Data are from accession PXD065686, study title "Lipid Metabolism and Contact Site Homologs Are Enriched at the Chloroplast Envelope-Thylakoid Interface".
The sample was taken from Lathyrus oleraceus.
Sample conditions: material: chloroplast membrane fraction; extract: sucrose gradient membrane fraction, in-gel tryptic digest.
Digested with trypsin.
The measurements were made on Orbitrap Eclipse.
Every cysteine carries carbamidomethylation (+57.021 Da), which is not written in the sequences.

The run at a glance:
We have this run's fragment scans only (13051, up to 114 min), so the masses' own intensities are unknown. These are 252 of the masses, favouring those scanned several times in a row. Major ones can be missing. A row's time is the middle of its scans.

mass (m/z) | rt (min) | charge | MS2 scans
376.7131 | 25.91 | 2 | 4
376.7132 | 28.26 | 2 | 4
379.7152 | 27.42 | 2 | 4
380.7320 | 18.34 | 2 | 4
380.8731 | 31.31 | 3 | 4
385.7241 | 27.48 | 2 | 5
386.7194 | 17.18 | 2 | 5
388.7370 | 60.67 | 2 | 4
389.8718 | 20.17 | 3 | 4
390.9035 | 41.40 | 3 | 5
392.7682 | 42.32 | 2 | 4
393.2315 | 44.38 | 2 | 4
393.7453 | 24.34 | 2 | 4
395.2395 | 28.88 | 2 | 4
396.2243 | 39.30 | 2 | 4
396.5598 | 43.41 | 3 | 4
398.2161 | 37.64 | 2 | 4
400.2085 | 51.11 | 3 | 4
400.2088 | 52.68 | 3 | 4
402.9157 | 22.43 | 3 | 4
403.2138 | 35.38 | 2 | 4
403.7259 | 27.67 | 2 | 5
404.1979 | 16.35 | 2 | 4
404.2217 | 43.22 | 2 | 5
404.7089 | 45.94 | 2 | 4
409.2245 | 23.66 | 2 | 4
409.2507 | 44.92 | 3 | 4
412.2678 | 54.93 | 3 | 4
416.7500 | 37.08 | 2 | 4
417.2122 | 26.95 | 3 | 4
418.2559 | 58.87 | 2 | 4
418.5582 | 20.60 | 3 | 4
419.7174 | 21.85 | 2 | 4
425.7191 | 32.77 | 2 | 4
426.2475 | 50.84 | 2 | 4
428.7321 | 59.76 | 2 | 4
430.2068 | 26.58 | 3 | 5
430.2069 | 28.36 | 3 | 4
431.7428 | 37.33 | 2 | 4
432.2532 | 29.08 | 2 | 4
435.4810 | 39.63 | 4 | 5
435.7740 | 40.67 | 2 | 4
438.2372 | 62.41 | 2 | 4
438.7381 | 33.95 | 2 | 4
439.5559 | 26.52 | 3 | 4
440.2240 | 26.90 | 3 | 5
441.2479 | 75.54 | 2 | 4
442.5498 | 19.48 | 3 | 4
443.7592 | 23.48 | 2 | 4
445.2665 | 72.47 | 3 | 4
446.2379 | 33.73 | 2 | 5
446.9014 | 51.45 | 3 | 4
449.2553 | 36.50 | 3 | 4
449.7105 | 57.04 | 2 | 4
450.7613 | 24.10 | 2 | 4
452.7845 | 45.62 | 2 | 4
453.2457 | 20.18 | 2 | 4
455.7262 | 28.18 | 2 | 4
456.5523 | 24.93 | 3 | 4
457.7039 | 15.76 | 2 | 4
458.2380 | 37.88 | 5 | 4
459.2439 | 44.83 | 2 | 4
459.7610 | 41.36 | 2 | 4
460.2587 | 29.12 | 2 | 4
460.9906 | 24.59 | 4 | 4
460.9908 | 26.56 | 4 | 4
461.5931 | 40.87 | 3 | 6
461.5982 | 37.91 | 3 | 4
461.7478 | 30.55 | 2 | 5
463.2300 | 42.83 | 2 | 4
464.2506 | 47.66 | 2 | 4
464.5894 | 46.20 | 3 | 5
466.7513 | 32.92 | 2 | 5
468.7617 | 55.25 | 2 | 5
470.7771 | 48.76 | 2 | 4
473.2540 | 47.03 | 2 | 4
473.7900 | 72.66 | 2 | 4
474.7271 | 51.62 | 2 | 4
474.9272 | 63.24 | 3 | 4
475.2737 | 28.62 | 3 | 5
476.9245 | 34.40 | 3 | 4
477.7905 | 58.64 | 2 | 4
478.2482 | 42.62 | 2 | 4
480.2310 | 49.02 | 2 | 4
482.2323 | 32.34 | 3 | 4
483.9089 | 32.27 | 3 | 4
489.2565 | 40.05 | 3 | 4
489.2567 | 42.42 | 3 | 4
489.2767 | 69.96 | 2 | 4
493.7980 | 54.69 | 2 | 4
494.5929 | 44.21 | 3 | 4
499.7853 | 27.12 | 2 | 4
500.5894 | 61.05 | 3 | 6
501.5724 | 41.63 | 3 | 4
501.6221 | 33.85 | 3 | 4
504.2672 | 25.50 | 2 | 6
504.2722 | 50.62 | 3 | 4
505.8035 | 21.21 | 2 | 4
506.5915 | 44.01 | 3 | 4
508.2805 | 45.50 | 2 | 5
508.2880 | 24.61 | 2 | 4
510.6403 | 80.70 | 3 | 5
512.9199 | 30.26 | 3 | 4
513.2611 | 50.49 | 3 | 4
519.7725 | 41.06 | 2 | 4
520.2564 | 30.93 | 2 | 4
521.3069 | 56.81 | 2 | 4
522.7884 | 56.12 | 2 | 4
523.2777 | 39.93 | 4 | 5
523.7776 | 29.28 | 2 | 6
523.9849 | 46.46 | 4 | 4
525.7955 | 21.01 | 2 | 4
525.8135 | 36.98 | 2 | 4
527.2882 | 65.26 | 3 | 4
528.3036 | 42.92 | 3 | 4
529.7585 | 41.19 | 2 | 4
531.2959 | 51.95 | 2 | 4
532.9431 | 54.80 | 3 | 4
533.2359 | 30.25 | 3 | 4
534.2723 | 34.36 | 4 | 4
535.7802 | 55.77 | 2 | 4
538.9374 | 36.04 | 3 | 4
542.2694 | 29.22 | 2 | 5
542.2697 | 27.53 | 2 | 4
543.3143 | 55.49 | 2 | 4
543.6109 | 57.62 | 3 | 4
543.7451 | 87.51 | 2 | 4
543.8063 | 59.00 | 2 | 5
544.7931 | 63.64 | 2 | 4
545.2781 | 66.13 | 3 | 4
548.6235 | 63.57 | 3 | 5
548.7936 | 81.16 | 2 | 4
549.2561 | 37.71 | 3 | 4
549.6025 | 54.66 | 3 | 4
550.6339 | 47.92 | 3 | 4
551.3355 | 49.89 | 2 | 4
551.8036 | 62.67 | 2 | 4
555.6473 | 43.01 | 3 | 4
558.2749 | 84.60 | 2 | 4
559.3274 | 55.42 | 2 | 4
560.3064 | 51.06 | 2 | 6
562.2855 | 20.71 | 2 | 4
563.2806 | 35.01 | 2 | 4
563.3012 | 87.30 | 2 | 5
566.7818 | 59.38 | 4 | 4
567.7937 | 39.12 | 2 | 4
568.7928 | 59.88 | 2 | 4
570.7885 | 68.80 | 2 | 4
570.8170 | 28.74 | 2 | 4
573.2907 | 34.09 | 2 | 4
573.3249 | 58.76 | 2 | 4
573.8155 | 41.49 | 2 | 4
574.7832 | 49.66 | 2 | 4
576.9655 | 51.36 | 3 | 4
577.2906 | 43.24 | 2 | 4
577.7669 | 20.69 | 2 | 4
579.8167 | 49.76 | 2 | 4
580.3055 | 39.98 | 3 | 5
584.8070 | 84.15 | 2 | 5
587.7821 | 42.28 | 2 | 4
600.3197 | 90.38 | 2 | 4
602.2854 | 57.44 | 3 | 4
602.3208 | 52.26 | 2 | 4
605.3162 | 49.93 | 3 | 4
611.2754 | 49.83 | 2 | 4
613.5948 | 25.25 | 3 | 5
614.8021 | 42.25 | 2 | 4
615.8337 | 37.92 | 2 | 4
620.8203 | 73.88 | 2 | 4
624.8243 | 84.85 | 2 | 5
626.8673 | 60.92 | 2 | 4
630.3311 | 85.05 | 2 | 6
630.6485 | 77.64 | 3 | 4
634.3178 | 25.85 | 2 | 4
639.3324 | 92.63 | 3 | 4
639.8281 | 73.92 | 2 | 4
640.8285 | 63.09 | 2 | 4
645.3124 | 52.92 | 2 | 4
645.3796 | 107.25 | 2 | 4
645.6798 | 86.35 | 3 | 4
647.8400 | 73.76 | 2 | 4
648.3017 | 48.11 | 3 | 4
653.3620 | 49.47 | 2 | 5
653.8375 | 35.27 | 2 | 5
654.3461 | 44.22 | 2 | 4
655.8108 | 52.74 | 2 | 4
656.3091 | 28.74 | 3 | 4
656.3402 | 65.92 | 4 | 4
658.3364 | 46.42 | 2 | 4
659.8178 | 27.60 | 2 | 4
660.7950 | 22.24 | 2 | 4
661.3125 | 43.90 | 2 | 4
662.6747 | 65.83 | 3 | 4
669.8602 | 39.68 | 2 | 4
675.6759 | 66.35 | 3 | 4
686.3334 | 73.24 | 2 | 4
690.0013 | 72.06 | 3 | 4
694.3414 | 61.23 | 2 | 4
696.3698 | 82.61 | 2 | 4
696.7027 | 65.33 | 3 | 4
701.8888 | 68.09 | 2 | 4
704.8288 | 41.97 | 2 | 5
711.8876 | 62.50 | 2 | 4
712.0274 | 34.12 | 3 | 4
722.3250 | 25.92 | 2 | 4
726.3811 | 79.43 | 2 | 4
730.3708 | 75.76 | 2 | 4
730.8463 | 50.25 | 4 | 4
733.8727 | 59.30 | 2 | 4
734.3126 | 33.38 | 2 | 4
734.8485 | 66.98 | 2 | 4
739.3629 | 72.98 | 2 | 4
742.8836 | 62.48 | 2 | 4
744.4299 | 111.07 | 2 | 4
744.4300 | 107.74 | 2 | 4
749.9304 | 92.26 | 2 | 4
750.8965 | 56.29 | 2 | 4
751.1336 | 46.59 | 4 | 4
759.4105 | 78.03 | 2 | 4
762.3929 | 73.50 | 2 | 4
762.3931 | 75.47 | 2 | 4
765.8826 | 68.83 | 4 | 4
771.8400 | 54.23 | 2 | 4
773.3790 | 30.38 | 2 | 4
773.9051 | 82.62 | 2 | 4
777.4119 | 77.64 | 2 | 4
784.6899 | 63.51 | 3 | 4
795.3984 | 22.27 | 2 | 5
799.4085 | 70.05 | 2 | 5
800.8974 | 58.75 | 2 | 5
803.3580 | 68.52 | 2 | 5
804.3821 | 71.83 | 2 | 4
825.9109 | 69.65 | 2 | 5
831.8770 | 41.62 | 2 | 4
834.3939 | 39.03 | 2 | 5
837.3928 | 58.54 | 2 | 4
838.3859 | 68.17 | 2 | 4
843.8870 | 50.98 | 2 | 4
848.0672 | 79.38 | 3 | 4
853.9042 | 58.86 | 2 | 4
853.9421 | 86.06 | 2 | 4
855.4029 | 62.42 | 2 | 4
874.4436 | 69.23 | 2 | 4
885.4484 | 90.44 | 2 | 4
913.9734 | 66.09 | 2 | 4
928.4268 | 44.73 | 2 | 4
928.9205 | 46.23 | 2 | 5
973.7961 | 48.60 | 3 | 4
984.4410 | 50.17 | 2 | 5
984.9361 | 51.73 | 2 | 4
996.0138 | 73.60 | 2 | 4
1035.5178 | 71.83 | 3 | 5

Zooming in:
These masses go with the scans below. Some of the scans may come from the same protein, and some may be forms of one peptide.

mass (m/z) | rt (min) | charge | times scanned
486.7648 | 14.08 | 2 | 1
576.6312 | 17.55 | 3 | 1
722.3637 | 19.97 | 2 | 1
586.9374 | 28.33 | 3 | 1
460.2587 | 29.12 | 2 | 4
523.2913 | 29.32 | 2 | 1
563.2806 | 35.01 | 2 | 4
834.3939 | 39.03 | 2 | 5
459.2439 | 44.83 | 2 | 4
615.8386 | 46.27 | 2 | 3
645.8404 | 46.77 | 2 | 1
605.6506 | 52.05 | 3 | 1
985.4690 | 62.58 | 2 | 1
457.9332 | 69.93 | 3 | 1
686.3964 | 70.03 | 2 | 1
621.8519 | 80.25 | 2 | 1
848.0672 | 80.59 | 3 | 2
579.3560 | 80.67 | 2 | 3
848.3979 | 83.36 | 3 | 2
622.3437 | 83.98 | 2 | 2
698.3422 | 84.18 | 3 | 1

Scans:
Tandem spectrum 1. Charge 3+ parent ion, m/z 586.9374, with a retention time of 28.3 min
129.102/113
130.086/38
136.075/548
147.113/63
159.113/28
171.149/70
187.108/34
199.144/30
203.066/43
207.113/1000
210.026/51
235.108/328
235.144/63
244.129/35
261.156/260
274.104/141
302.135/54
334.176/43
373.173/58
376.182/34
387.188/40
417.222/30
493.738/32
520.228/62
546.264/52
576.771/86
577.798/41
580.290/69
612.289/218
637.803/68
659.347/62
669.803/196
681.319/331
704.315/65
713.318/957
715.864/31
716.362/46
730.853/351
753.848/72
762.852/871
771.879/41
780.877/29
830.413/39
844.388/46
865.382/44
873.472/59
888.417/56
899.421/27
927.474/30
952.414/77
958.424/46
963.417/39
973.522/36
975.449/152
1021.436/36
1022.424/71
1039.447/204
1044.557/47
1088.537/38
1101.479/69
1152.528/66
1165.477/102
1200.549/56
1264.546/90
Assigned peaks: 207.11 = a_2; 713.32 = y_13(2+); 762.85 = y_14(2+); 136.08 = Y immonium; 730.85 = y_14-64(2+); 681.32 = y_13-64(2+); 235.11 = b_2; 261.16 = y_2; 612.29 = y_11(2+); 1039.45 = y_9; 669.80 = y_12(2+); 975.45 = y_9-64; 274.10 = int(SDA); 129.10 = y_1-18; 576.77 = y_10(2+); 952.41 = y_8; 753.85 = y_14-18(2+); 1022.42 = y_9-17; 580.29 = y_11-64(2+); 637.80 = y_12-64(2+); 1152.53 = y_10; 704.32 = y_13-18(2+); 147.11 = y_1; 520.23 = y_9(2+); 373.17 = int(VSDA); 888.42 = y_8-64; 302.14 = int(VSD); 844.39 = y_15(2+); 865.38 = y_7; 334.18 = b_3; 203.07 = int(SD); 387.19 = int(SDAL); 1088.54 = y_10-64; 130.09 = y_1-17; 1021.44 = y_9-18; 244.13 = y_2-17; 187.11 = int(VS); 376.18 = y_3; 159.11 = int(VS-28)
Suggested sequence: AYVSDALSSGRM(ox)EDNK
Estimated confidence: 99%
Protein: Protein TIC110, chloroplastic (TIC110, O24303)

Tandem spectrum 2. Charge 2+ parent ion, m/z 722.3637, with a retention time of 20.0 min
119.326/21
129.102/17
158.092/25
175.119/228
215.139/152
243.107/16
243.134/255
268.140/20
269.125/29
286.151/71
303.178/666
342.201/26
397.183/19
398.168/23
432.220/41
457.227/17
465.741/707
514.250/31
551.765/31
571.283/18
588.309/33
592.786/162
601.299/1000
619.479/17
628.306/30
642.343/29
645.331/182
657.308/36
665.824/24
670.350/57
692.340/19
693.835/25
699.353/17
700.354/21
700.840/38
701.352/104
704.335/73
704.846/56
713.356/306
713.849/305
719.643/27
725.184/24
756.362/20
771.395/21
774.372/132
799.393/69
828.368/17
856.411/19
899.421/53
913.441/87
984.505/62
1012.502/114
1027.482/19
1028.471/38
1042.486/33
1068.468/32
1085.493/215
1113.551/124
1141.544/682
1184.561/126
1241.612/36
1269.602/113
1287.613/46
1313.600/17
Assigned peaks: 601.30 = y_11(2+); 465.74 = y_8(2+); 1141.54 = b_11; 303.18 = y_2; 713.36 = prec-18(2+); 713.85 = prec-17(2+); 243.13 = b_2; 175.12 = y_1; 1085.49 = y_10-17; 645.33 = y_6; 592.79 = y_11-17(2+); 215.14 = a_2; 774.37 = y_7; 1184.56 = y_11-17; 1113.55 = a_11; 1012.50 = b_10; 1269.60 = b_12; 913.44 = b_9; 286.15 = y_2-17; 799.39 = b_7; 984.51 = a_10; 670.35 = b_6; 432.22 = y_3; 1028.47 = y_9-17; 1241.61 = a_12; 657.31 = y_12-17(2+); 588.31 = y_5; 551.77 = y_10(2+); 514.25 = b_5; 628.31 = y_6-17; 342.20 = b_3; 158.09 = y_1-17; 665.82 = y_12(2+); 771.40 = a_7; 756.36 = y_7-18; 1027.48 = y_9-18; 856.41 = b_8; 1313.60 = y_12-17
Suggested sequence: LEVGDREGGVEQR
Estimated confidence: 99%
Protein: Protein TIC110, chloroplastic (TIC110, O24303)

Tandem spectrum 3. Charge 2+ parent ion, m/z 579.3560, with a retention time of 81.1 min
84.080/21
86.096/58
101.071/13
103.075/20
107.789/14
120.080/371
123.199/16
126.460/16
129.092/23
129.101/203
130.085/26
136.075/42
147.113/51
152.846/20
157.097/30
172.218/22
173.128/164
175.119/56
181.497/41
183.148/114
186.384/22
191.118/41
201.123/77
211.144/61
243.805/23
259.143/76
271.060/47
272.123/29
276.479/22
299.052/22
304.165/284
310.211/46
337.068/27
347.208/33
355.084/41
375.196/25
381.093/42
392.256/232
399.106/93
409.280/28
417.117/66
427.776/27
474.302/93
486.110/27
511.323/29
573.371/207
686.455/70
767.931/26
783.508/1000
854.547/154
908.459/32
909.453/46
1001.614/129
Assigned peaks: 783.51 = y_7; 120.08 = F immonium; 304.17 = b_3; 392.26 = y_7(2+); 573.37 = y_5; 129.10 = a_2; 173.13 = int(VT-28); 854.55 = y_8; 1001.61 = y_9; 183.15 = int(PI-28); 474.30 = y_4; 201.12 = int(VT); 259.14 = y_2-17; 686.46 = y_6; 211.14 = int(PI); 86.10 = L/I immonium; 175.12 = y_1; 310.21 = int(PIV); 157.10 = b_2; 409.28 = int(PIVV); 427.78 = y_8(2+)
Suggested sequence: GVFAPIVVVTR
Estimated confidence: 99%
Protein: Protein PROTON GRADIENT REGULATION 5 (KIW84_063419, A0A9D5A785)

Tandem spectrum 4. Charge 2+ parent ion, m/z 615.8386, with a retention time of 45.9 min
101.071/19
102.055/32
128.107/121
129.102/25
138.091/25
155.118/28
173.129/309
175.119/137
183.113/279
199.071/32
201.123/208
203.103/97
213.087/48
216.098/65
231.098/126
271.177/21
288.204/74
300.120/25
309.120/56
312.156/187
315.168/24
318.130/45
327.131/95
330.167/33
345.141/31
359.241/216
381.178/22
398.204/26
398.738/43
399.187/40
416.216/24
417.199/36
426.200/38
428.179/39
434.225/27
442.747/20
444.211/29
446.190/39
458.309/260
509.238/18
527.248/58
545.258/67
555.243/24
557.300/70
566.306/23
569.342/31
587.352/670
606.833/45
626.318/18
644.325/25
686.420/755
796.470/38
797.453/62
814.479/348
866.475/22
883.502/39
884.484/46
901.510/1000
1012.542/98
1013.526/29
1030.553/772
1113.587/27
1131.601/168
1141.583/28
Assigned peaks: 901.51 = y_8; 1030.55 = y_9; 686.42 = y_6; 587.35 = y_5; 814.48 = y_7; 173.13 = a_2; 183.11 = b_2-18; 458.31 = y_4; 359.24 = y_3; 201.12 = b_2; 312.16 = b_3-18; 1131.60 = y_10; 175.12 = y_1; 231.10 = int(TE); 1012.54 = y_9-18; 203.10 = int(TE-28); 327.13 = int(ESQ-18); 288.20 = y_2; 557.30 = y_10-18(2+); 545.26 = b_5; 216.10 = int(SQ); 797.45 = y_7-17; 527.25 = b_5-18; 213.09 = int(TE-18); 884.48 = y_8-17; 318.13 = int(TES); 606.83 = prec-18(2+); 398.74 = y_7-18(2+); 399.19 = b_4-18; 446.19 = int(TESQ); 883.50 = y_8-18; 796.47 = y_7-18; 417.20 = b_4; 330.17 = b_3; 102.06 = E immonium; 569.34 = y_5-18; 345.14 = int(ESQ); 1013.53 = y_9-17; 444.21 = int(ESQV); 1113.59 = y_10-18; 644.33 = b_6; 300.12 = int(TES-18); 315.17 = int(SQV); 566.31 = y_10(2+); 271.18 = y_2-17; 442.75 = y_8-17(2+); 101.07 = Q immonium; 626.32 = b_6-18
Suggested sequence: VTESQVEVAIR
Estimated confidence: 99%
Protein: Protein TIC110, chloroplastic (TIC110, O24303)

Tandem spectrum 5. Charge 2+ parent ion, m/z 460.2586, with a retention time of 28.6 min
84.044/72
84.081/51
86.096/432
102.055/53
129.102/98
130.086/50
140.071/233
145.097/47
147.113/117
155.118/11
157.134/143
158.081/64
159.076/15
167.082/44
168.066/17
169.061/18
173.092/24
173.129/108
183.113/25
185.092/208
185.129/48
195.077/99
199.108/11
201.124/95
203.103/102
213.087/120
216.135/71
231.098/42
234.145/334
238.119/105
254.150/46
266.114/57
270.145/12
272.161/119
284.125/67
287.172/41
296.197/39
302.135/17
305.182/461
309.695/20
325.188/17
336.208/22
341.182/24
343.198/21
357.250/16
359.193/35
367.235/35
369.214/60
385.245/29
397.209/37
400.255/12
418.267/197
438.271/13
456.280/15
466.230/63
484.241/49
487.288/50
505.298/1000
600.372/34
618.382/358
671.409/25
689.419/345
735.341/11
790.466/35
Assigned peaks: 505.30 = y_5; 305.18 = y_3; 86.10 = L/I immonium; 618.38 = y_6; 689.42 = y_7; 234.15 = y_2; 418.27 = y_4; 157.13 = int(AL-28); 213.09 = b_2-18; 272.16 = int(ALS); 147.11 = y_1; 203.10 = a_2; 129.10 = y_1-18; 201.12 = y_4-17(2+); 84.04 = E-18 immonium; 216.14 = y_2-18; 284.13 = b_3-18; 102.06 = a_1; 84.08 = K-17 immonium; 487.29 = y_5-18; 130.09 = y_1-17; 484.24 = b_5-18; 185.13 = int(AL); 145.10 = int(TA-28); 254.15 = int(ALS-18); 231.10 = b_2; 287.17 = y_3-18; 397.21 = b_4-18; 790.47 = y_8; 359.19 = int(SIAS); 600.37 = y_6-18; 385.25 = int(ALSI); 671.41 = y_7-18; 173.09 = int(TA); 336.21 = y_7-18(2+); 309.70 = y_6(2+); 302.14 = b_3; 159.08 = int(AS); 400.26 = y_4-18
Suggested sequence: ETALSIASK
Estimated confidence: 99%
Protein: Protein TIC110, chloroplastic (TIC110, O24303)

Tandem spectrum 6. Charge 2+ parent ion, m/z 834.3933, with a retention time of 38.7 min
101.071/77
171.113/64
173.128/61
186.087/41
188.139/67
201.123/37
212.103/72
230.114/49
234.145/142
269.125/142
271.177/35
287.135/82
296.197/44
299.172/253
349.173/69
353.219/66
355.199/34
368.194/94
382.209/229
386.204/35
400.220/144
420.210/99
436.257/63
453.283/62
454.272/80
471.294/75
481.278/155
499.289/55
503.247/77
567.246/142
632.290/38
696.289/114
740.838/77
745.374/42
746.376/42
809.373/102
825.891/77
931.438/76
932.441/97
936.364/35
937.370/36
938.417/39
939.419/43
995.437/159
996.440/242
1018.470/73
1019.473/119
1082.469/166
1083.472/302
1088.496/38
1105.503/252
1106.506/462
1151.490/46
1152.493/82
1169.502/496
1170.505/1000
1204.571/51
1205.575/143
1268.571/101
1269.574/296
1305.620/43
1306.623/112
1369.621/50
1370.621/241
Assigned peaks: 1169.50 = y_11; 299.17 = b_3; 1105.50 = y_11-64; 382.21 = b_4-18; 1082.47 = y_10; 995.44 = y_9; 481.28 = b_5-18; 400.22 = b_4; 234.15 = y_2; 269.13 = int(GQT-18); 567.25 = y_5; 696.29 = y_6; 809.37 = y_7; 1268.57 = y_12; 420.21 = y_4; 287.14 = int(GQT); 101.07 = Q immonium; 503.25 = y_5-64; 931.44 = y_9-64; 471.29 = a_5; 1018.47 = y_10-64; 349.17 = y_3; 171.11 = b_2; 499.29 = b_5; 1204.57 = y_12-64; 1369.62 = y_13; 1151.49 = y_11-18; 939.42 = y_8 isotope; 1305.62 = y_13-64; 745.37 = y_7-64; 938.42 = y_8; 632.29 = y_6-64; 271.18 = a_3; 386.20 = int(GQTV)
Suggested sequence: LGQTVSSGELEM(ox)ADSK
Estimated confidence: 99%
Protein: Protein TIC110, chloroplastic (TIC110, O24303)

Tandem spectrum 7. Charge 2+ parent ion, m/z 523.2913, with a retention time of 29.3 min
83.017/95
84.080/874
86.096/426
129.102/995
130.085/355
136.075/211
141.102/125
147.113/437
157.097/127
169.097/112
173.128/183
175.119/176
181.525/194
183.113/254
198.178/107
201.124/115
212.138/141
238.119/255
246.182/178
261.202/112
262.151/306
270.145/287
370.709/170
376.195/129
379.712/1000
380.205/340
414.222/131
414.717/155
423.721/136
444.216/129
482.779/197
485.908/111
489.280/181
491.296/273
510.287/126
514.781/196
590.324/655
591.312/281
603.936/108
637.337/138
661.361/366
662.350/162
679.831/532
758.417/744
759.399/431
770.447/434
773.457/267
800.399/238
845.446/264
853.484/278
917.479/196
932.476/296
Assigned peaks: 129.10 = y_1-18; 84.08 = K-17 immonium; 147.11 = y_1; 770.45 = y_6; 86.10 = L/I immonium; 130.09 = y_1-17; 853.48 = y_7-64; 800.40 = b_6; 136.08 = Y immonium; 514.78 = prec-17(2+); 917.48 = y_7; 246.18 = y_2; 212.14 = b_2-64; 637.34 = b_5; 510.29 = y_4
Suggested sequence: KM(ox)FITYVK
Estimated confidence: 99%
Protein: Protein TIC110, chloroplastic (TIC110, O24303)

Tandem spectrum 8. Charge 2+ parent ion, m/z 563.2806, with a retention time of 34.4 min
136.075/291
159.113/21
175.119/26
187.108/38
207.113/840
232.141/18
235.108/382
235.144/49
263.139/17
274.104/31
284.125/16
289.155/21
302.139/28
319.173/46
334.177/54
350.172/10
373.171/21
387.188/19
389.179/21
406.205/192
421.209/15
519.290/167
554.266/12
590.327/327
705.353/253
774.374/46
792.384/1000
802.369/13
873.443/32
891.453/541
Against scan 1, the neutral mass is about 633.24 Da lighter. Recurring here: that scan's b_2 and b_3. Moved by the same mass: that scan's y_7 to 232.14 (y_2 here), y_8 to 319.17 (y_3 here), y_9 to 406.21 (y_4 here), y_10 to 519.29 (y_5 here).
Assigned peaks: 792.38 = y_8; 207.11 = a_2; 891.45 = y_9; 235.11 = b_2; 590.33 = y_6; 136.08 = Y immonium; 705.35 = y_7; 406.21 = y_4; 519.29 = y_5; 334.18 = b_3; 235.14 = int(YV-28); 774.37 = y_8-18; 319.17 = y_3; 187.11 = int(VS); 873.44 = y_9-18; 274.10 = int(SDA); 175.12 = y_1; 159.11 = int(VS-28); 389.18 = y_4-17; 373.17 = int(VSDA); 387.19 = int(SDAL); 232.14 = y_2; 263.14 = int(YV); 421.21 = b_4; 350.17 = int(YVS)
Suggested sequence: AYVSDALSSGR
Estimated confidence: 99%
Protein: Protein TIC110, chloroplastic (TIC110, O24303)

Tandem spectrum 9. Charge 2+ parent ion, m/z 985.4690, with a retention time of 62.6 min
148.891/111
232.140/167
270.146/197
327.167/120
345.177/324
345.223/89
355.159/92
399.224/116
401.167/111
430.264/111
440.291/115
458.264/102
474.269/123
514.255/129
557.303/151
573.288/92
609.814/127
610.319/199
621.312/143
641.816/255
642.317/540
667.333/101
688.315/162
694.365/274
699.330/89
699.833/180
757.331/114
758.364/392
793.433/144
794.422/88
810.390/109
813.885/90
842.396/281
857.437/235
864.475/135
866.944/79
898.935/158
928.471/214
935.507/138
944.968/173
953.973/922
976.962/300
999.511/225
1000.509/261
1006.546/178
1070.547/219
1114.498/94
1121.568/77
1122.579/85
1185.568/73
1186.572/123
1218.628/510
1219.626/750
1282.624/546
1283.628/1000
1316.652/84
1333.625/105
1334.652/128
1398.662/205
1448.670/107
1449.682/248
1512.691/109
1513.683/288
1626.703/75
Assigned peaks: 1219.63 = y_12-64 isotope; 1282.62 = y_12; 1218.63 = y_12-64; 758.36 = y_6; 345.18 = b_4; 976.96 = prec-17(2+); 694.37 = y_6-64; 1000.51 = y_9 isotope; 641.82 = y_12(2+); 857.44 = y_7; 999.51 = y_9; 1070.55 = y_10; 928.47 = y_8; 270.15 = b_3-18; 1006.55 = y_10-64; 232.14 = y_2; 688.32 = b_7; 557.30 = y_5-64; 793.43 = y_7-64; 621.31 = y_5; 935.51 = y_9-64; 864.48 = y_8-64; 609.81 = y_12-64(2+); 474.27 = y_4; 327.17 = b_4-18; 399.22 = int(LGLD); 430.26 = a_5; 401.17 = int(GLDD); 1512.69 = y_14; 458.26 = b_5; 667.33 = y_13-64(2+); 573.29 = b_6; 699.33 = y_13(2+); 345.22 = y_3; 1122.58 = y_11-64 isotope; 1121.57 = y_11-64; 1185.57 = y_11
Suggested sequence: SSLGLDDPDAAAVHM(ox)EIGR
Estimated confidence: 99%
Protein: Protein TIC110, chloroplastic (TIC110, O24303)

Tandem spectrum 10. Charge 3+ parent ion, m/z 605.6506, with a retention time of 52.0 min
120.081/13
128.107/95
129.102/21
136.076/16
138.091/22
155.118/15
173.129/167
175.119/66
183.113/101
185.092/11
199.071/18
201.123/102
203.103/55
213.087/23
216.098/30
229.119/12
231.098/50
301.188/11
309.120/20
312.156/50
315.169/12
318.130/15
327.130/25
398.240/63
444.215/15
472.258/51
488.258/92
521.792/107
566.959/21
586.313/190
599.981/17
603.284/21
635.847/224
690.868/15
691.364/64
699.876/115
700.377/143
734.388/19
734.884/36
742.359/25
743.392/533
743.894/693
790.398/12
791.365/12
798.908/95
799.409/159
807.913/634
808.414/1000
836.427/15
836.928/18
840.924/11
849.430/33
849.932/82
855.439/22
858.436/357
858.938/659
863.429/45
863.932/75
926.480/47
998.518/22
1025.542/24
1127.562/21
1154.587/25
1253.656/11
Relative to scan 4, the neutral mass is about 584.27 Da heavier. Shared peaks include scan 4's b_2 and y_1. Moved by the same mass, divided by the ion's charge: scan 4's y_10(2+) to 858.44 (y_15(2+) here).
Assigned peaks: 808.41 = y_14(2+) isotope; 743.89 = y_13(2+) isotope; 858.94 = y_15(2+) isotope; 807.91 = y_14(2+); 743.39 = y_13(2+); 858.44 = y_15(2+); 635.85 = y_11(2+); 586.31 = y_10(2+); 173.13 = a_2; 799.41 = y_14-18(2+) isotope; 700.38 = y_12(2+) isotope; 699.88 = y_12(2+); 521.79 = y_9(2+); 201.12 = b_2; 183.11 = b_2-18; 798.91 = y_14-18(2+); 488.26 = y_4; 849.93 = y_15-17(2+); 175.12 = y_1; 691.36 = y_12-17(2+); 203.10 = int(TE-28); 472.26 = y_8(2+); 231.10 = int(TE); 312.16 = b_3-18; 926.48 = y_8-17; 734.88 = y_13-17(2+); 849.43 = y_15-18(2+); 216.10 = int(SQ); 742.36 = y_6-17; 1154.59 = y_10-17; 1025.54 = y_9-17; 213.09 = int(TE-18); 855.44 = y_7-17; 603.28 = y_5; 734.39 = y_13-18(2+); 318.13 = int(TES); 690.87 = y_12-18(2+); 315.17 = int(SQV); 229.12 = int(VE); 1253.66 = y_11-17
Suggested sequence: VTESQVEVAIRDNAQR
Estimated confidence: 99%
Protein: Protein TIC110, chloroplastic (TIC110, O24303)

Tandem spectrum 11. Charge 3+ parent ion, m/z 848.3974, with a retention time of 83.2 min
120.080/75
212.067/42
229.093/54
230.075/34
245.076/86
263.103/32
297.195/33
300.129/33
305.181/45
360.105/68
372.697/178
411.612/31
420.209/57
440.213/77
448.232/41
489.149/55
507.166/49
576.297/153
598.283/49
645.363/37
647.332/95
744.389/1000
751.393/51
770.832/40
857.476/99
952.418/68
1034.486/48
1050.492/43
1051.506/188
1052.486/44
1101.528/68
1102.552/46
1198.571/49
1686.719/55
Assigned peaks: 744.39 = y_8; 1051.51 = b_10; 372.70 = y_8(2+); 576.30 = y_6; 857.48 = y_9; 647.33 = y_7; 245.08 = int(DE); 440.21 = int(PAGVD); 120.08 = F immonium; 952.42 = b_9; 360.11 = int(DED); 1101.53 = y_11; 420.21 = y_4; 1686.72 = b_15; 489.15 = int(DEDE); 229.09 = b_2; 1198.57 = b_11; 1034.49 = b_10-17; 305.18 = y_3; 212.07 = b_2-17; 770.83 = b_14-17(2+); 300.13 = b_3; 263.10 = int(FD)
Suggested sequence: NNAGFPHN(deam)VVFDEDEIPAGVDASK
Estimated confidence: 90%
Protein: Plastocyanin, chloroplastic (PETE, P16002)

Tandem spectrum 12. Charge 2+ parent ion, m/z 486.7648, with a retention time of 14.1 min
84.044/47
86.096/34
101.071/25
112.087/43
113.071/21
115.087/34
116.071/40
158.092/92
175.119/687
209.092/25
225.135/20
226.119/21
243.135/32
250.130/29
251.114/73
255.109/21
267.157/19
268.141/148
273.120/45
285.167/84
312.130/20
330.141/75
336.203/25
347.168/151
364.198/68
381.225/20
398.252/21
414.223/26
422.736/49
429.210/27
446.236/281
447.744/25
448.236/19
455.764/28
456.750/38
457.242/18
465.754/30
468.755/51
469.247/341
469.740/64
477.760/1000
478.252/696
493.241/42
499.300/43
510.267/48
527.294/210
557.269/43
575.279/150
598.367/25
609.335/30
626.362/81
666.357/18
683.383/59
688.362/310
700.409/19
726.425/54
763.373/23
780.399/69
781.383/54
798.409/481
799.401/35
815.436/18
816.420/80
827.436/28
Assigned peaks: 477.76 = prec-18(2+); 478.25 = prec-17(2+); 175.12 = y_1; 798.41 = b_7; 688.36 = y_6; 446.24 = y_4; 527.29 = b_4; 347.17 = y_3; 575.28 = y_5; 268.14 = b_2-17; 158.09 = y_1-17; 285.17 = b_2; 626.36 = b_5; 330.14 = y_3-17; 780.40 = b_7-18; 683.38 = b_6; 781.38 = b_7-17; 422.74 = y_7(2+); 510.27 = b_4-17; 84.04 = E-18 immonium; 273.12 = y_2-17; 112.09 = R-17 immonium; 557.27 = y_5-18; 499.30 = a_4; 86.10 = L/I immonium; 243.14 = int(LE); 609.34 = b_5-17; 827.44 = y_7-17; 429.21 = y_4-17; 414.22 = y_7-17(2+); 598.37 = a_5; 101.07 = a_1; 398.25 = b_3; 381.23 = b_3-17; 267.16 = b_2-18; 666.36 = b_6-17
Suggested sequence: QRLEVGDR
Estimated confidence: 99%
Protein: Protein TIC110, chloroplastic (TIC110, O24303)

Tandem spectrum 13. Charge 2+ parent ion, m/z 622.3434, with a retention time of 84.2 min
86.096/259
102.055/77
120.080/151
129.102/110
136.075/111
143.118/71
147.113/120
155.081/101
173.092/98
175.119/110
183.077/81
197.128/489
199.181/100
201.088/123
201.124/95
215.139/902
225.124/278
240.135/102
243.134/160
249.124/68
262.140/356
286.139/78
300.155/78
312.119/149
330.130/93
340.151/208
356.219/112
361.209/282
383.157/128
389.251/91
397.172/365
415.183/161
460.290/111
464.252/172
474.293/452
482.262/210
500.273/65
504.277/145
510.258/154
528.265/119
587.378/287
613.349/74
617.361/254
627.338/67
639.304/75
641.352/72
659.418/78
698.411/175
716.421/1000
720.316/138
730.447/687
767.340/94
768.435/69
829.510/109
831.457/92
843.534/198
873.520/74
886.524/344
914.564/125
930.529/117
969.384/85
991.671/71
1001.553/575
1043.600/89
Assigned peaks: 716.42 = y_6; 215.14 = a_2; 1001.55 = y_9; 474.29 = y_4; 397.17 = b_4-18; 262.14 = y_2; 886.52 = y_8; 587.38 = y_5; 361.21 = y_3; 225.12 = b_2-18; 86.10 = L/I immonium; 340.15 = b_3-18; 698.41 = y_6-18; 415.18 = b_4; 243.13 = b_2; 510.26 = b_5-18; 147.11 = y_1; 528.27 = b_5; 356.22 = int(IEI); 129.10 = y_1-18; 829.51 = y_7; 300.16 = int(GIE); 286.14 = int(LN(deam)G); 102.06 = a_1; 639.30 = b_6-18; 500.27 = a_5
Suggested sequence: ELN(deam)GIEILVDK
Estimated confidence: 99%
Protein: Protein TIC110, chloroplastic (TIC110, O24303)

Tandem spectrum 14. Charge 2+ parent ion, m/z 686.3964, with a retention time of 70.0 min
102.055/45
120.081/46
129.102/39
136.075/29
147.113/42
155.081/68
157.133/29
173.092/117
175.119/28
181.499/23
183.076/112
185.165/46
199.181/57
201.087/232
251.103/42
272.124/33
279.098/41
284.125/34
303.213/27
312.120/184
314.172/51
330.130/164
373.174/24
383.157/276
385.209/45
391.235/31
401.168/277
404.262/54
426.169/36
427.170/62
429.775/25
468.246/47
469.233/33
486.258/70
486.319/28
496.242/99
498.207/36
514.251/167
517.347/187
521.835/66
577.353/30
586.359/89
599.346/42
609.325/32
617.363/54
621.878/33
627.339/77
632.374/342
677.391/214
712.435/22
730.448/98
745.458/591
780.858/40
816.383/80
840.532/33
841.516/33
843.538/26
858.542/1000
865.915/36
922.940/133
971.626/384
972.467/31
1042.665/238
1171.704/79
Assigned peaks: 858.54 = y_7; 745.46 = y_6; 971.63 = y_8; 632.37 = y_5; 401.17 = b_4; 383.16 = b_4-18; 1042.67 = y_9; 201.09 = b_2; 677.39 = prec-18(2+); 517.35 = y_4; 312.12 = b_3-18; 514.25 = b_5; 330.13 = b_3; 173.09 = a_2; 183.08 = b_2-18; 496.24 = b_5-18; 586.36 = y_10(2+); 1171.70 = y_10; 627.34 = b_6; 486.26 = a_5; 521.84 = y_9(2+); 404.26 = y_3; 314.17 = int(EAI); 102.06 = a_1; 385.21 = int(AEAI); 599.35 = a_6; 147.11 = y_1; 129.10 = y_1-18; 840.53 = y_7-18; 621.88 = y_11(2+); 841.52 = y_7-17; 272.12 = int(AEA); 609.33 = b_6-18; 577.35 = y_10-18(2+); 486.32 = y_8(2+); 303.21 = y_2; 429.78 = y_7(2+); 373.17 = a_4
Suggested sequence: EAEAILLDITRK
Estimated confidence: 99%
Protein: Protein TIC110, chloroplastic (TIC110, O24303)

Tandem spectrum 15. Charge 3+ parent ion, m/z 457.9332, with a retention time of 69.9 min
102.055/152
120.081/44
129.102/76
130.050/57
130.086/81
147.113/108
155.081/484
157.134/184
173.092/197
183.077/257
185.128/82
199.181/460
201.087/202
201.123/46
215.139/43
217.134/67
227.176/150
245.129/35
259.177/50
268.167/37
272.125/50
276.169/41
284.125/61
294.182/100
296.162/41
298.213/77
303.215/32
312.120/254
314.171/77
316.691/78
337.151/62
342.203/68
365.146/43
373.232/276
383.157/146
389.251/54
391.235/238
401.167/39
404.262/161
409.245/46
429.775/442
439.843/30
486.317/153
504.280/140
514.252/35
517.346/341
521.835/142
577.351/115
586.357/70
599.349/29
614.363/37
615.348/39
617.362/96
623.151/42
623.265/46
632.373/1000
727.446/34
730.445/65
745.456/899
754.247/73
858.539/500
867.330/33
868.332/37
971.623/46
Same neutral mass as scan 14, in a different charge state and at about the same time. Recurring here: scan 14's y_5, y_6, y_7, y_7(2+), y_8, y_8(2+), y_9(2+) and y_10(2+).
Assigned peaks: 632.37 = y_5; 745.46 = y_6; 858.54 = y_7; 199.18 = int(IL-28); 429.78 = y_7(2+); 517.35 = y_4; 373.23 = y_6(2+); 183.08 = b_2-18; 312.12 = b_3-18; 201.09 = b_2; 173.09 = a_2; 157.13 = int(AI-28); 404.26 = y_3; 486.32 = y_8(2+); 102.06 = a_1; 227.18 = int(IL); 383.16 = b_4-18; 521.84 = y_9(2+); 577.35 = y_10-18(2+); 147.11 = y_1; 185.13 = int(AI); 130.09 = y_1-17; 316.69 = y_5(2+); 298.21 = int(AIL); 314.17 = int(EAI); 129.10 = y_1-18; 586.36 = y_10(2+); 342.20 = int(LLD); 272.13 = int(AEA); 259.18 = y_4(2+); 971.62 = y_8; 215.14 = int(IT); 296.16 = int(EAI-18); 401.17 = b_4; 615.35 = y_5-17; 614.36 = y_5-18; 514.25 = b_5; 727.45 = y_6-18; 303.22 = y_2
Suggested sequence: EAEAILLDITRK
Estimated confidence: 99%
Protein: Protein TIC110, chloroplastic (TIC110, O24303)

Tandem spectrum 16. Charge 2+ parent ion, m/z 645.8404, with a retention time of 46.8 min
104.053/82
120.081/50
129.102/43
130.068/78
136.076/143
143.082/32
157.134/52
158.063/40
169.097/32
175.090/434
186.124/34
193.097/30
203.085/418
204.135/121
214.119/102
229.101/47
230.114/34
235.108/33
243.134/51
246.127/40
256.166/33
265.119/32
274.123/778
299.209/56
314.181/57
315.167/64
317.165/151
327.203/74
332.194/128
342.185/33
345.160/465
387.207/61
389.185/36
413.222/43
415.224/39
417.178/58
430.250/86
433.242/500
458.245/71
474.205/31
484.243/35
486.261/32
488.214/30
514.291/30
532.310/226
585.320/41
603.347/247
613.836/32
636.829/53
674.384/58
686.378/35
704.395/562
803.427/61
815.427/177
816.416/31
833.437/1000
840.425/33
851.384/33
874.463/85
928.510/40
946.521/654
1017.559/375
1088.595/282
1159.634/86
Assigned peaks: 833.44 = y_8; 274.12 = b_3; 946.52 = y_9; 704.40 = y_7; 433.24 = y_4; 345.16 = b_4; 175.09 = a_2; 203.09 = b_2; 1017.56 = y_10; 1088.60 = y_11; 603.35 = y_6; 532.31 = y_5; 815.43 = y_8-18; 317.17 = a_4; 332.19 = y_3; 204.14 = y_2; 214.12 = int(AAA); 430.25 = a_5; 1159.63 = y_12; 104.05 = M immonium; 327.20 = int(AAAI); 458.25 = b_5; 315.17 = y_3-17; 314.18 = y_3-18; 636.83 = prec-18(2+); 243.13 = int(IE); 129.10 = y_1-18; 928.51 = y_9-18; 246.13 = a_3; 686.38 = y_7-18; 186.12 = y_2-18; 230.11 = int(TQ); 840.43 = b_9-18; 256.17 = int(AAI); 143.08 = int(AA); 816.42 = y_8-17
Suggested sequence: MAAAIETAVTQGK
Estimated confidence: 99%
Protein: Protein TIC110, chloroplastic (TIC110, O24303)

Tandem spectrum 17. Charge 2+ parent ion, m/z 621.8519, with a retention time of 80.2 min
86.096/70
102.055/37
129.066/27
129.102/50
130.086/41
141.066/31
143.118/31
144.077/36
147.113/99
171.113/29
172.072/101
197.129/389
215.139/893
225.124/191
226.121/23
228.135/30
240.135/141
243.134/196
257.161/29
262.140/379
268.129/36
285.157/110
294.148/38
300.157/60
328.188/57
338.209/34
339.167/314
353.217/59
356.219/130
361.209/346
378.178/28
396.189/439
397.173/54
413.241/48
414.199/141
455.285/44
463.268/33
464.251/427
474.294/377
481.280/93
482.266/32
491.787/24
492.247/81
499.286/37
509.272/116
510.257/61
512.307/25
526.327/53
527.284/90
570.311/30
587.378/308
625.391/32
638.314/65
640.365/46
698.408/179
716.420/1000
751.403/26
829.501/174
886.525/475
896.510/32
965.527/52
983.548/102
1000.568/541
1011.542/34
Compared with scan 13, the neutral mass is about 0.98 Da lighter. Shared peaks include that scan's y_1, y_2, y_3, y_4, y_5, y_6, y_7 and y_8. Shifted by that mass: scan 13's b_4 to 414.20, b_5 to 527.28, y_9 to 1000.57.
Assigned peaks: 716.42 = y_6; 215.14 = a_2; 1000.57 = y_9; 886.53 = y_8; 396.19 = b_4-18; 262.14 = y_2; 474.29 = y_4; 361.21 = y_3; 339.17 = b_3-18; 587.38 = y_5; 243.13 = b_2; 225.12 = b_2-18; 698.41 = y_6-18; 829.50 = y_7; 414.20 = b_4; 356.22 = int(IEI); 509.27 = b_5-18; 285.16 = int(LNG); 983.55 = y_9-17; 172.07 = int(NG); 147.11 = y_1; 527.28 = b_5; 86.10 = L/I immonium; 638.31 = b_6-18; 510.26 = b_5-17; 300.16 = int(GIE); 328.19 = int(LVD); 397.17 = b_4-17; 129.10 = y_1-18; 413.24 = int(GIEI); 455.29 = int(EILV); 130.09 = y_1-17; 499.29 = a_5; 102.06 = a_1; 144.08 = int(NG-28); 338.21 = int(IEI-18); 143.12 = int(GI-28); 228.14 = int(LN); 171.11 = int(GI); 751.40 = b_7-18; 491.79 = y_9-18(2+)
Suggested sequence: ELNGIEILVDK
Estimated confidence: 99%
Protein: Protein TIC110, chloroplastic (TIC110, O24303)

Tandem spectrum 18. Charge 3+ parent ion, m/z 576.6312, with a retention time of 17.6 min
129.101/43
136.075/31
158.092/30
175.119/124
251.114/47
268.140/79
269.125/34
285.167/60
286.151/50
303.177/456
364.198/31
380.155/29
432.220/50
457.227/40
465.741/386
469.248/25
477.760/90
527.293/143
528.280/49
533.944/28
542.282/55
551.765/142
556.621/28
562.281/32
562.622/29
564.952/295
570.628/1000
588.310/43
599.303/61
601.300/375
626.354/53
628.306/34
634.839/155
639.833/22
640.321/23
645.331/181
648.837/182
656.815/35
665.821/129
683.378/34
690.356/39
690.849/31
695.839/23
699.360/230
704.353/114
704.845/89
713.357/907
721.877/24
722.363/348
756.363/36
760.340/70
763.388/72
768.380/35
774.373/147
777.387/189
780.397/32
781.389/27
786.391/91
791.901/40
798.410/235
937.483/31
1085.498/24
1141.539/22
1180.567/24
Compared with scan 2, the neutral mass is about 284.16 Da heavier. Shared peaks include scan 2's y_3, y_5, y_6, y_7, y_8(2+), y_10(2+), y_11(2+) and y_12(2+). Shifted by that mass: scan 2's b_2 to 527.29 (b_4 here), b_5 to 798.41 (b_7 here).
Assigned peaks: 570.63 = prec-18(3+); 713.36 = b_13(2+); 303.18 = y_2; 465.74 = y_8(2+); 601.30 = y_11(2+); 722.36 = y_13(2+); 798.41 = b_7; 777.39 = b_14(2+); 648.84 = b_12(2+); 645.33 = y_6; 774.37 = y_7; 527.29 = b_4; 551.77 = y_10(2+); 665.82 = y_12(2+); 175.12 = y_1; 704.35 = b_13-18(2+); 477.76 = b_8(2+); 704.85 = b_13-17(2+); 268.14 = b_2-17; 599.30 = b_11(2+); 285.17 = b_2; 542.28 = b_9(2+); 286.15 = y_2-17; 432.22 = y_3; 588.31 = y_5; 457.23 = y_8-17(2+); 791.90 = y_14-17(2+); 756.36 = y_7-18; 768.38 = b_14-18(2+); 656.82 = y_12-18(2+); 628.31 = y_6-17; 683.38 = b_6; 780.40 = b_7-18; 562.28 = b_10-17(2+); 937.48 = b_8-17; 158.09 = y_1-17; 533.94 = y_14(3+); 781.39 = b_7-17; 469.25 = b_8-17(2+); 1085.50 = y_10-17; 1180.57 = b_11-17; 640.32 = b_12-17(2+); 639.83 = b_12-18(2+)
Suggested sequence: QRLEVGDREGGVEQR
Estimated confidence: 99%
Protein: Protein TIC110, chloroplastic (TIC110, O24303)

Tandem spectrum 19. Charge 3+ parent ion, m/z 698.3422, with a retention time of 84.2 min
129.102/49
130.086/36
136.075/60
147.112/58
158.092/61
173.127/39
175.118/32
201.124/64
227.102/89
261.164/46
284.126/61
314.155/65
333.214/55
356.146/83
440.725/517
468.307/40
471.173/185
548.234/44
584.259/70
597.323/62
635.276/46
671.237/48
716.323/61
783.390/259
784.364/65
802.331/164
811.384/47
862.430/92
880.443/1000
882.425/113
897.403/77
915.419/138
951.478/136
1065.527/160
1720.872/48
Assigned peaks: 880.44 = y_8; 440.73 = y_8(2+); 783.39 = y_7; 471.17 = int(PEED); 802.33 = b_7; 1065.53 = y_10; 915.42 = b_8; 951.48 = y_9; 862.43 = y_8-18; 227.10 = int(PE); 356.15 = int(PEE); 897.40 = b_8-18; 584.26 = int(PEEDL); 314.16 = b_3-18; 201.12 = b_2; 597.32 = y_5; 284.13 = int(PGE); 136.08 = Y immonium; 147.11 = y_1; 333.21 = y_3; 129.10 = y_1-18; 548.23 = int(PGETY); 173.13 = a_2; 130.09 = y_1-17
Suggested sequence: ISMPEEDLLNAPGETYSVK
Estimated confidence: 99%
Protein: Plastocyanin, chloroplastic (PETE, P16002)

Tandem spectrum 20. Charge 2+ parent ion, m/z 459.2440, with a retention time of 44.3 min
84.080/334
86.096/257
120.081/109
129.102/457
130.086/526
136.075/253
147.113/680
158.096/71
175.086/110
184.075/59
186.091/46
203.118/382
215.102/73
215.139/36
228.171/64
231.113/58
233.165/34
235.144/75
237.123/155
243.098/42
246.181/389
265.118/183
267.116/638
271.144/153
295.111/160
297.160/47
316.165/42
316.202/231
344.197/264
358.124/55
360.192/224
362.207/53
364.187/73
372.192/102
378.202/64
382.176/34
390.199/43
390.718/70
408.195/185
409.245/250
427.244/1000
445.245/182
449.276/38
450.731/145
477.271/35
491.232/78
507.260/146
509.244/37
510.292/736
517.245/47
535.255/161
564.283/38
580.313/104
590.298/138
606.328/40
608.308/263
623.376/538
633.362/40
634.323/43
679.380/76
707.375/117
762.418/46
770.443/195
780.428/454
Against scan 7, this peptide measures about 128.09 Da lighter. The peaks in common include that scan's y_1, y_2, y_4 and y_6. Shifted by that mass: scan 7's b_5 to 509.24 (b_4 here).
Assigned peaks: 427.24 = prec-64(2+); 510.29 = y_4; 147.11 = y_1; 267.12 = a_2; 623.38 = y_5; 130.09 = y_1-17; 129.10 = y_1-18; 246.18 = y_2; 84.08 = K-17 immonium; 344.20 = b_3-64; 608.31 = b_5-64; 86.10 = L/I immonium; 136.08 = Y immonium; 409.25 = y_3; 360.19 = int(ITY-18); 770.44 = y_6; 408.20 = b_3; 265.12 = int(TY); 445.25 = b_4-64; 295.11 = b_2; 237.12 = int(TY-28); 450.73 = prec-17(2+); 707.38 = b_6-64; 120.08 = F immonium; 491.23 = b_4-18; 364.19 = int(TYV); 228.17 = y_2-18; 378.20 = int(ITY); 231.11 = b_2-64; 362.21 = int(FIT); 509.24 = b_4; 215.14 = int(IT); 477.27 = int(ITYV)
Suggested sequence: M(ox)FITYVK
Estimated confidence: 99%
Protein: Protein TIC110, chloroplastic (TIC110, O24303)

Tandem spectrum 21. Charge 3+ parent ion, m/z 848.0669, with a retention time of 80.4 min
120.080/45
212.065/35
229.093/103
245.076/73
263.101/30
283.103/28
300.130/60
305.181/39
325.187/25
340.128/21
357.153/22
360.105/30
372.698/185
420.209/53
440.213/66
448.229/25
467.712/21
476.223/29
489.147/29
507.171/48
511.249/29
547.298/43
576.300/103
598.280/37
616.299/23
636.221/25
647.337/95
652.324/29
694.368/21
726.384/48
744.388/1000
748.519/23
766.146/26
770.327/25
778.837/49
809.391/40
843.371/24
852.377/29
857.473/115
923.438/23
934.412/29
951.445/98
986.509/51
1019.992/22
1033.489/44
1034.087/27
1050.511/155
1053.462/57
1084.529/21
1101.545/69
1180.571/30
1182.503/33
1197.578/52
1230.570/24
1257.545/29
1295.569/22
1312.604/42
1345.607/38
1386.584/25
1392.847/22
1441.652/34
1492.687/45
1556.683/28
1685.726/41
Compared with scan 11, this peptide measures about 0.99 Da lighter. The peaks in common include scan 11's y_3, y_4, y_6, y_7, y_8, y_8(2+), y_9 and y_11. Moved by the same mass: that scan's b_9 to 951.45, b_10 to 1050.51, b_11 to 1197.58, b_15 to 1685.73.
Assigned peaks: 744.39 = y_8; 372.70 = y_8(2+); 1050.51 = b_10; 857.47 = y_9; 229.09 = b_2; 576.30 = y_6; 951.45 = b_9; 647.34 = y_7; 245.08 = int(DE); 1101.55 = y_11; 440.21 = int(PAGVD); 300.13 = b_3; 420.21 = y_4; 1197.58 = b_11; 986.51 = y_10; 778.84 = b_14(2+); 726.38 = y_8-18; 507.17 = int(FDED); 1492.69 = y_14; 120.08 = F immonium; 1033.49 = b_10-17; 547.30 = int(PHNVV); 1312.60 = b_12; 1685.73 = b_15; 305.18 = y_3; 1345.61 = y_13; 212.07 = b_2-17; 1441.65 = b_13; 360.11 = int(DED); 263.10 = int(FD); 489.15 = int(DEDE); 934.41 = b_9-17; 511.25 = int(PAGVDA); 476.22 = b_9(2+); 852.38 = b_8; 283.10 = b_3-17; 1556.68 = b_14; 448.23 = int(PHNV); 325.19 = int(PAGV); 770.33 = b_14-17(2+); 1230.57 = y_12; 843.37 = b_15(2+); 1019.99 = y_19(2+); 357.15 = b_4; 1295.57 = b_12-17; 694.37 = int(PHNVVF); 1084.53 = y_11-17; 467.71 = b_9-17(2+); 340.13 = b_4-17
Suggested sequence: NNAGFPHNVVFDEDEIPAGVDASK
Estimated confidence: 99%
Protein: Plastocyanin, chloroplastic (PETE, P16002)

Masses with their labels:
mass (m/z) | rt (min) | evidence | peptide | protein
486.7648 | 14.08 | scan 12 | QRLEVGDR | TIC110
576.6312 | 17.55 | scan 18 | QRLEVGDREGGVEQR | TIC110
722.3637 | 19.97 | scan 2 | LEVGDREGGVEQR | TIC110
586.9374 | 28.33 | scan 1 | AYVSDALSSGRM(ox)EDNK | TIC110
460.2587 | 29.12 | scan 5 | ETALSIASK | TIC110
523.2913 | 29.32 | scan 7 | KM(ox)FITYVK | TIC110
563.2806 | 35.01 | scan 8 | AYVSDALSSGR | TIC110
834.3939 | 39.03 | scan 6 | LGQTVSSGELEM(ox)ADSK | TIC110
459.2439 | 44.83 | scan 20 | M(ox)FITYVK | TIC110
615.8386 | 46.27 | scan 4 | VTESQVEVAIR | TIC110
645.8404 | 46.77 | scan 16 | MAAAIETAVTQGK | TIC110
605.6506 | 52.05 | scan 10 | VTESQVEVAIRDNAQR | TIC110
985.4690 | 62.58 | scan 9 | SSLGLDDPDAAAVHM(ox)EIGR | TIC110
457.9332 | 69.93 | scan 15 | EAEAILLDITRK | TIC110
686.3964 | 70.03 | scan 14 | EAEAILLDITRK | TIC110
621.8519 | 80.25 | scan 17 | ELNGIEILVDK | TIC110
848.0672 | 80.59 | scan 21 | NNAGFPHNVVFDEDEIPAGVDASK | PETE
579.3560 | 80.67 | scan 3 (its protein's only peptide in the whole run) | GVFAPIVVVTR | Protein PROTON GRADIENT REGULATION 5 (A0A9D5A785) (rests on one peptide)
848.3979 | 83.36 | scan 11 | NNAGFPHN(deam)VVFDEDEIPAGVDASK | PETE
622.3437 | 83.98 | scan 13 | ELN(deam)GIEILVDK | TIC110
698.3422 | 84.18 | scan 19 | ISMPEEDLLNAPGETYSVK | PETE

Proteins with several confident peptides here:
- Scans 1, 2, 4, 5, 6, 7, 8, 9, 10, 12, 13, 14, 15, 16, 17, 18 and 20: 15 peptides of Protein TIC110, chloroplastic (TIC110, O24303). These scans cover residues 57-67, 202-220, 225-239, 269-284, 410-425, 442-453, 459-474, 582-590, 594-601 and 810-822 of its 996 residues.
- Scans 11, 19 and 21: 2 peptides of Plastocyanin, chloroplastic (PETE, P16002). These scans cover residues 100-142 of its 168 residues.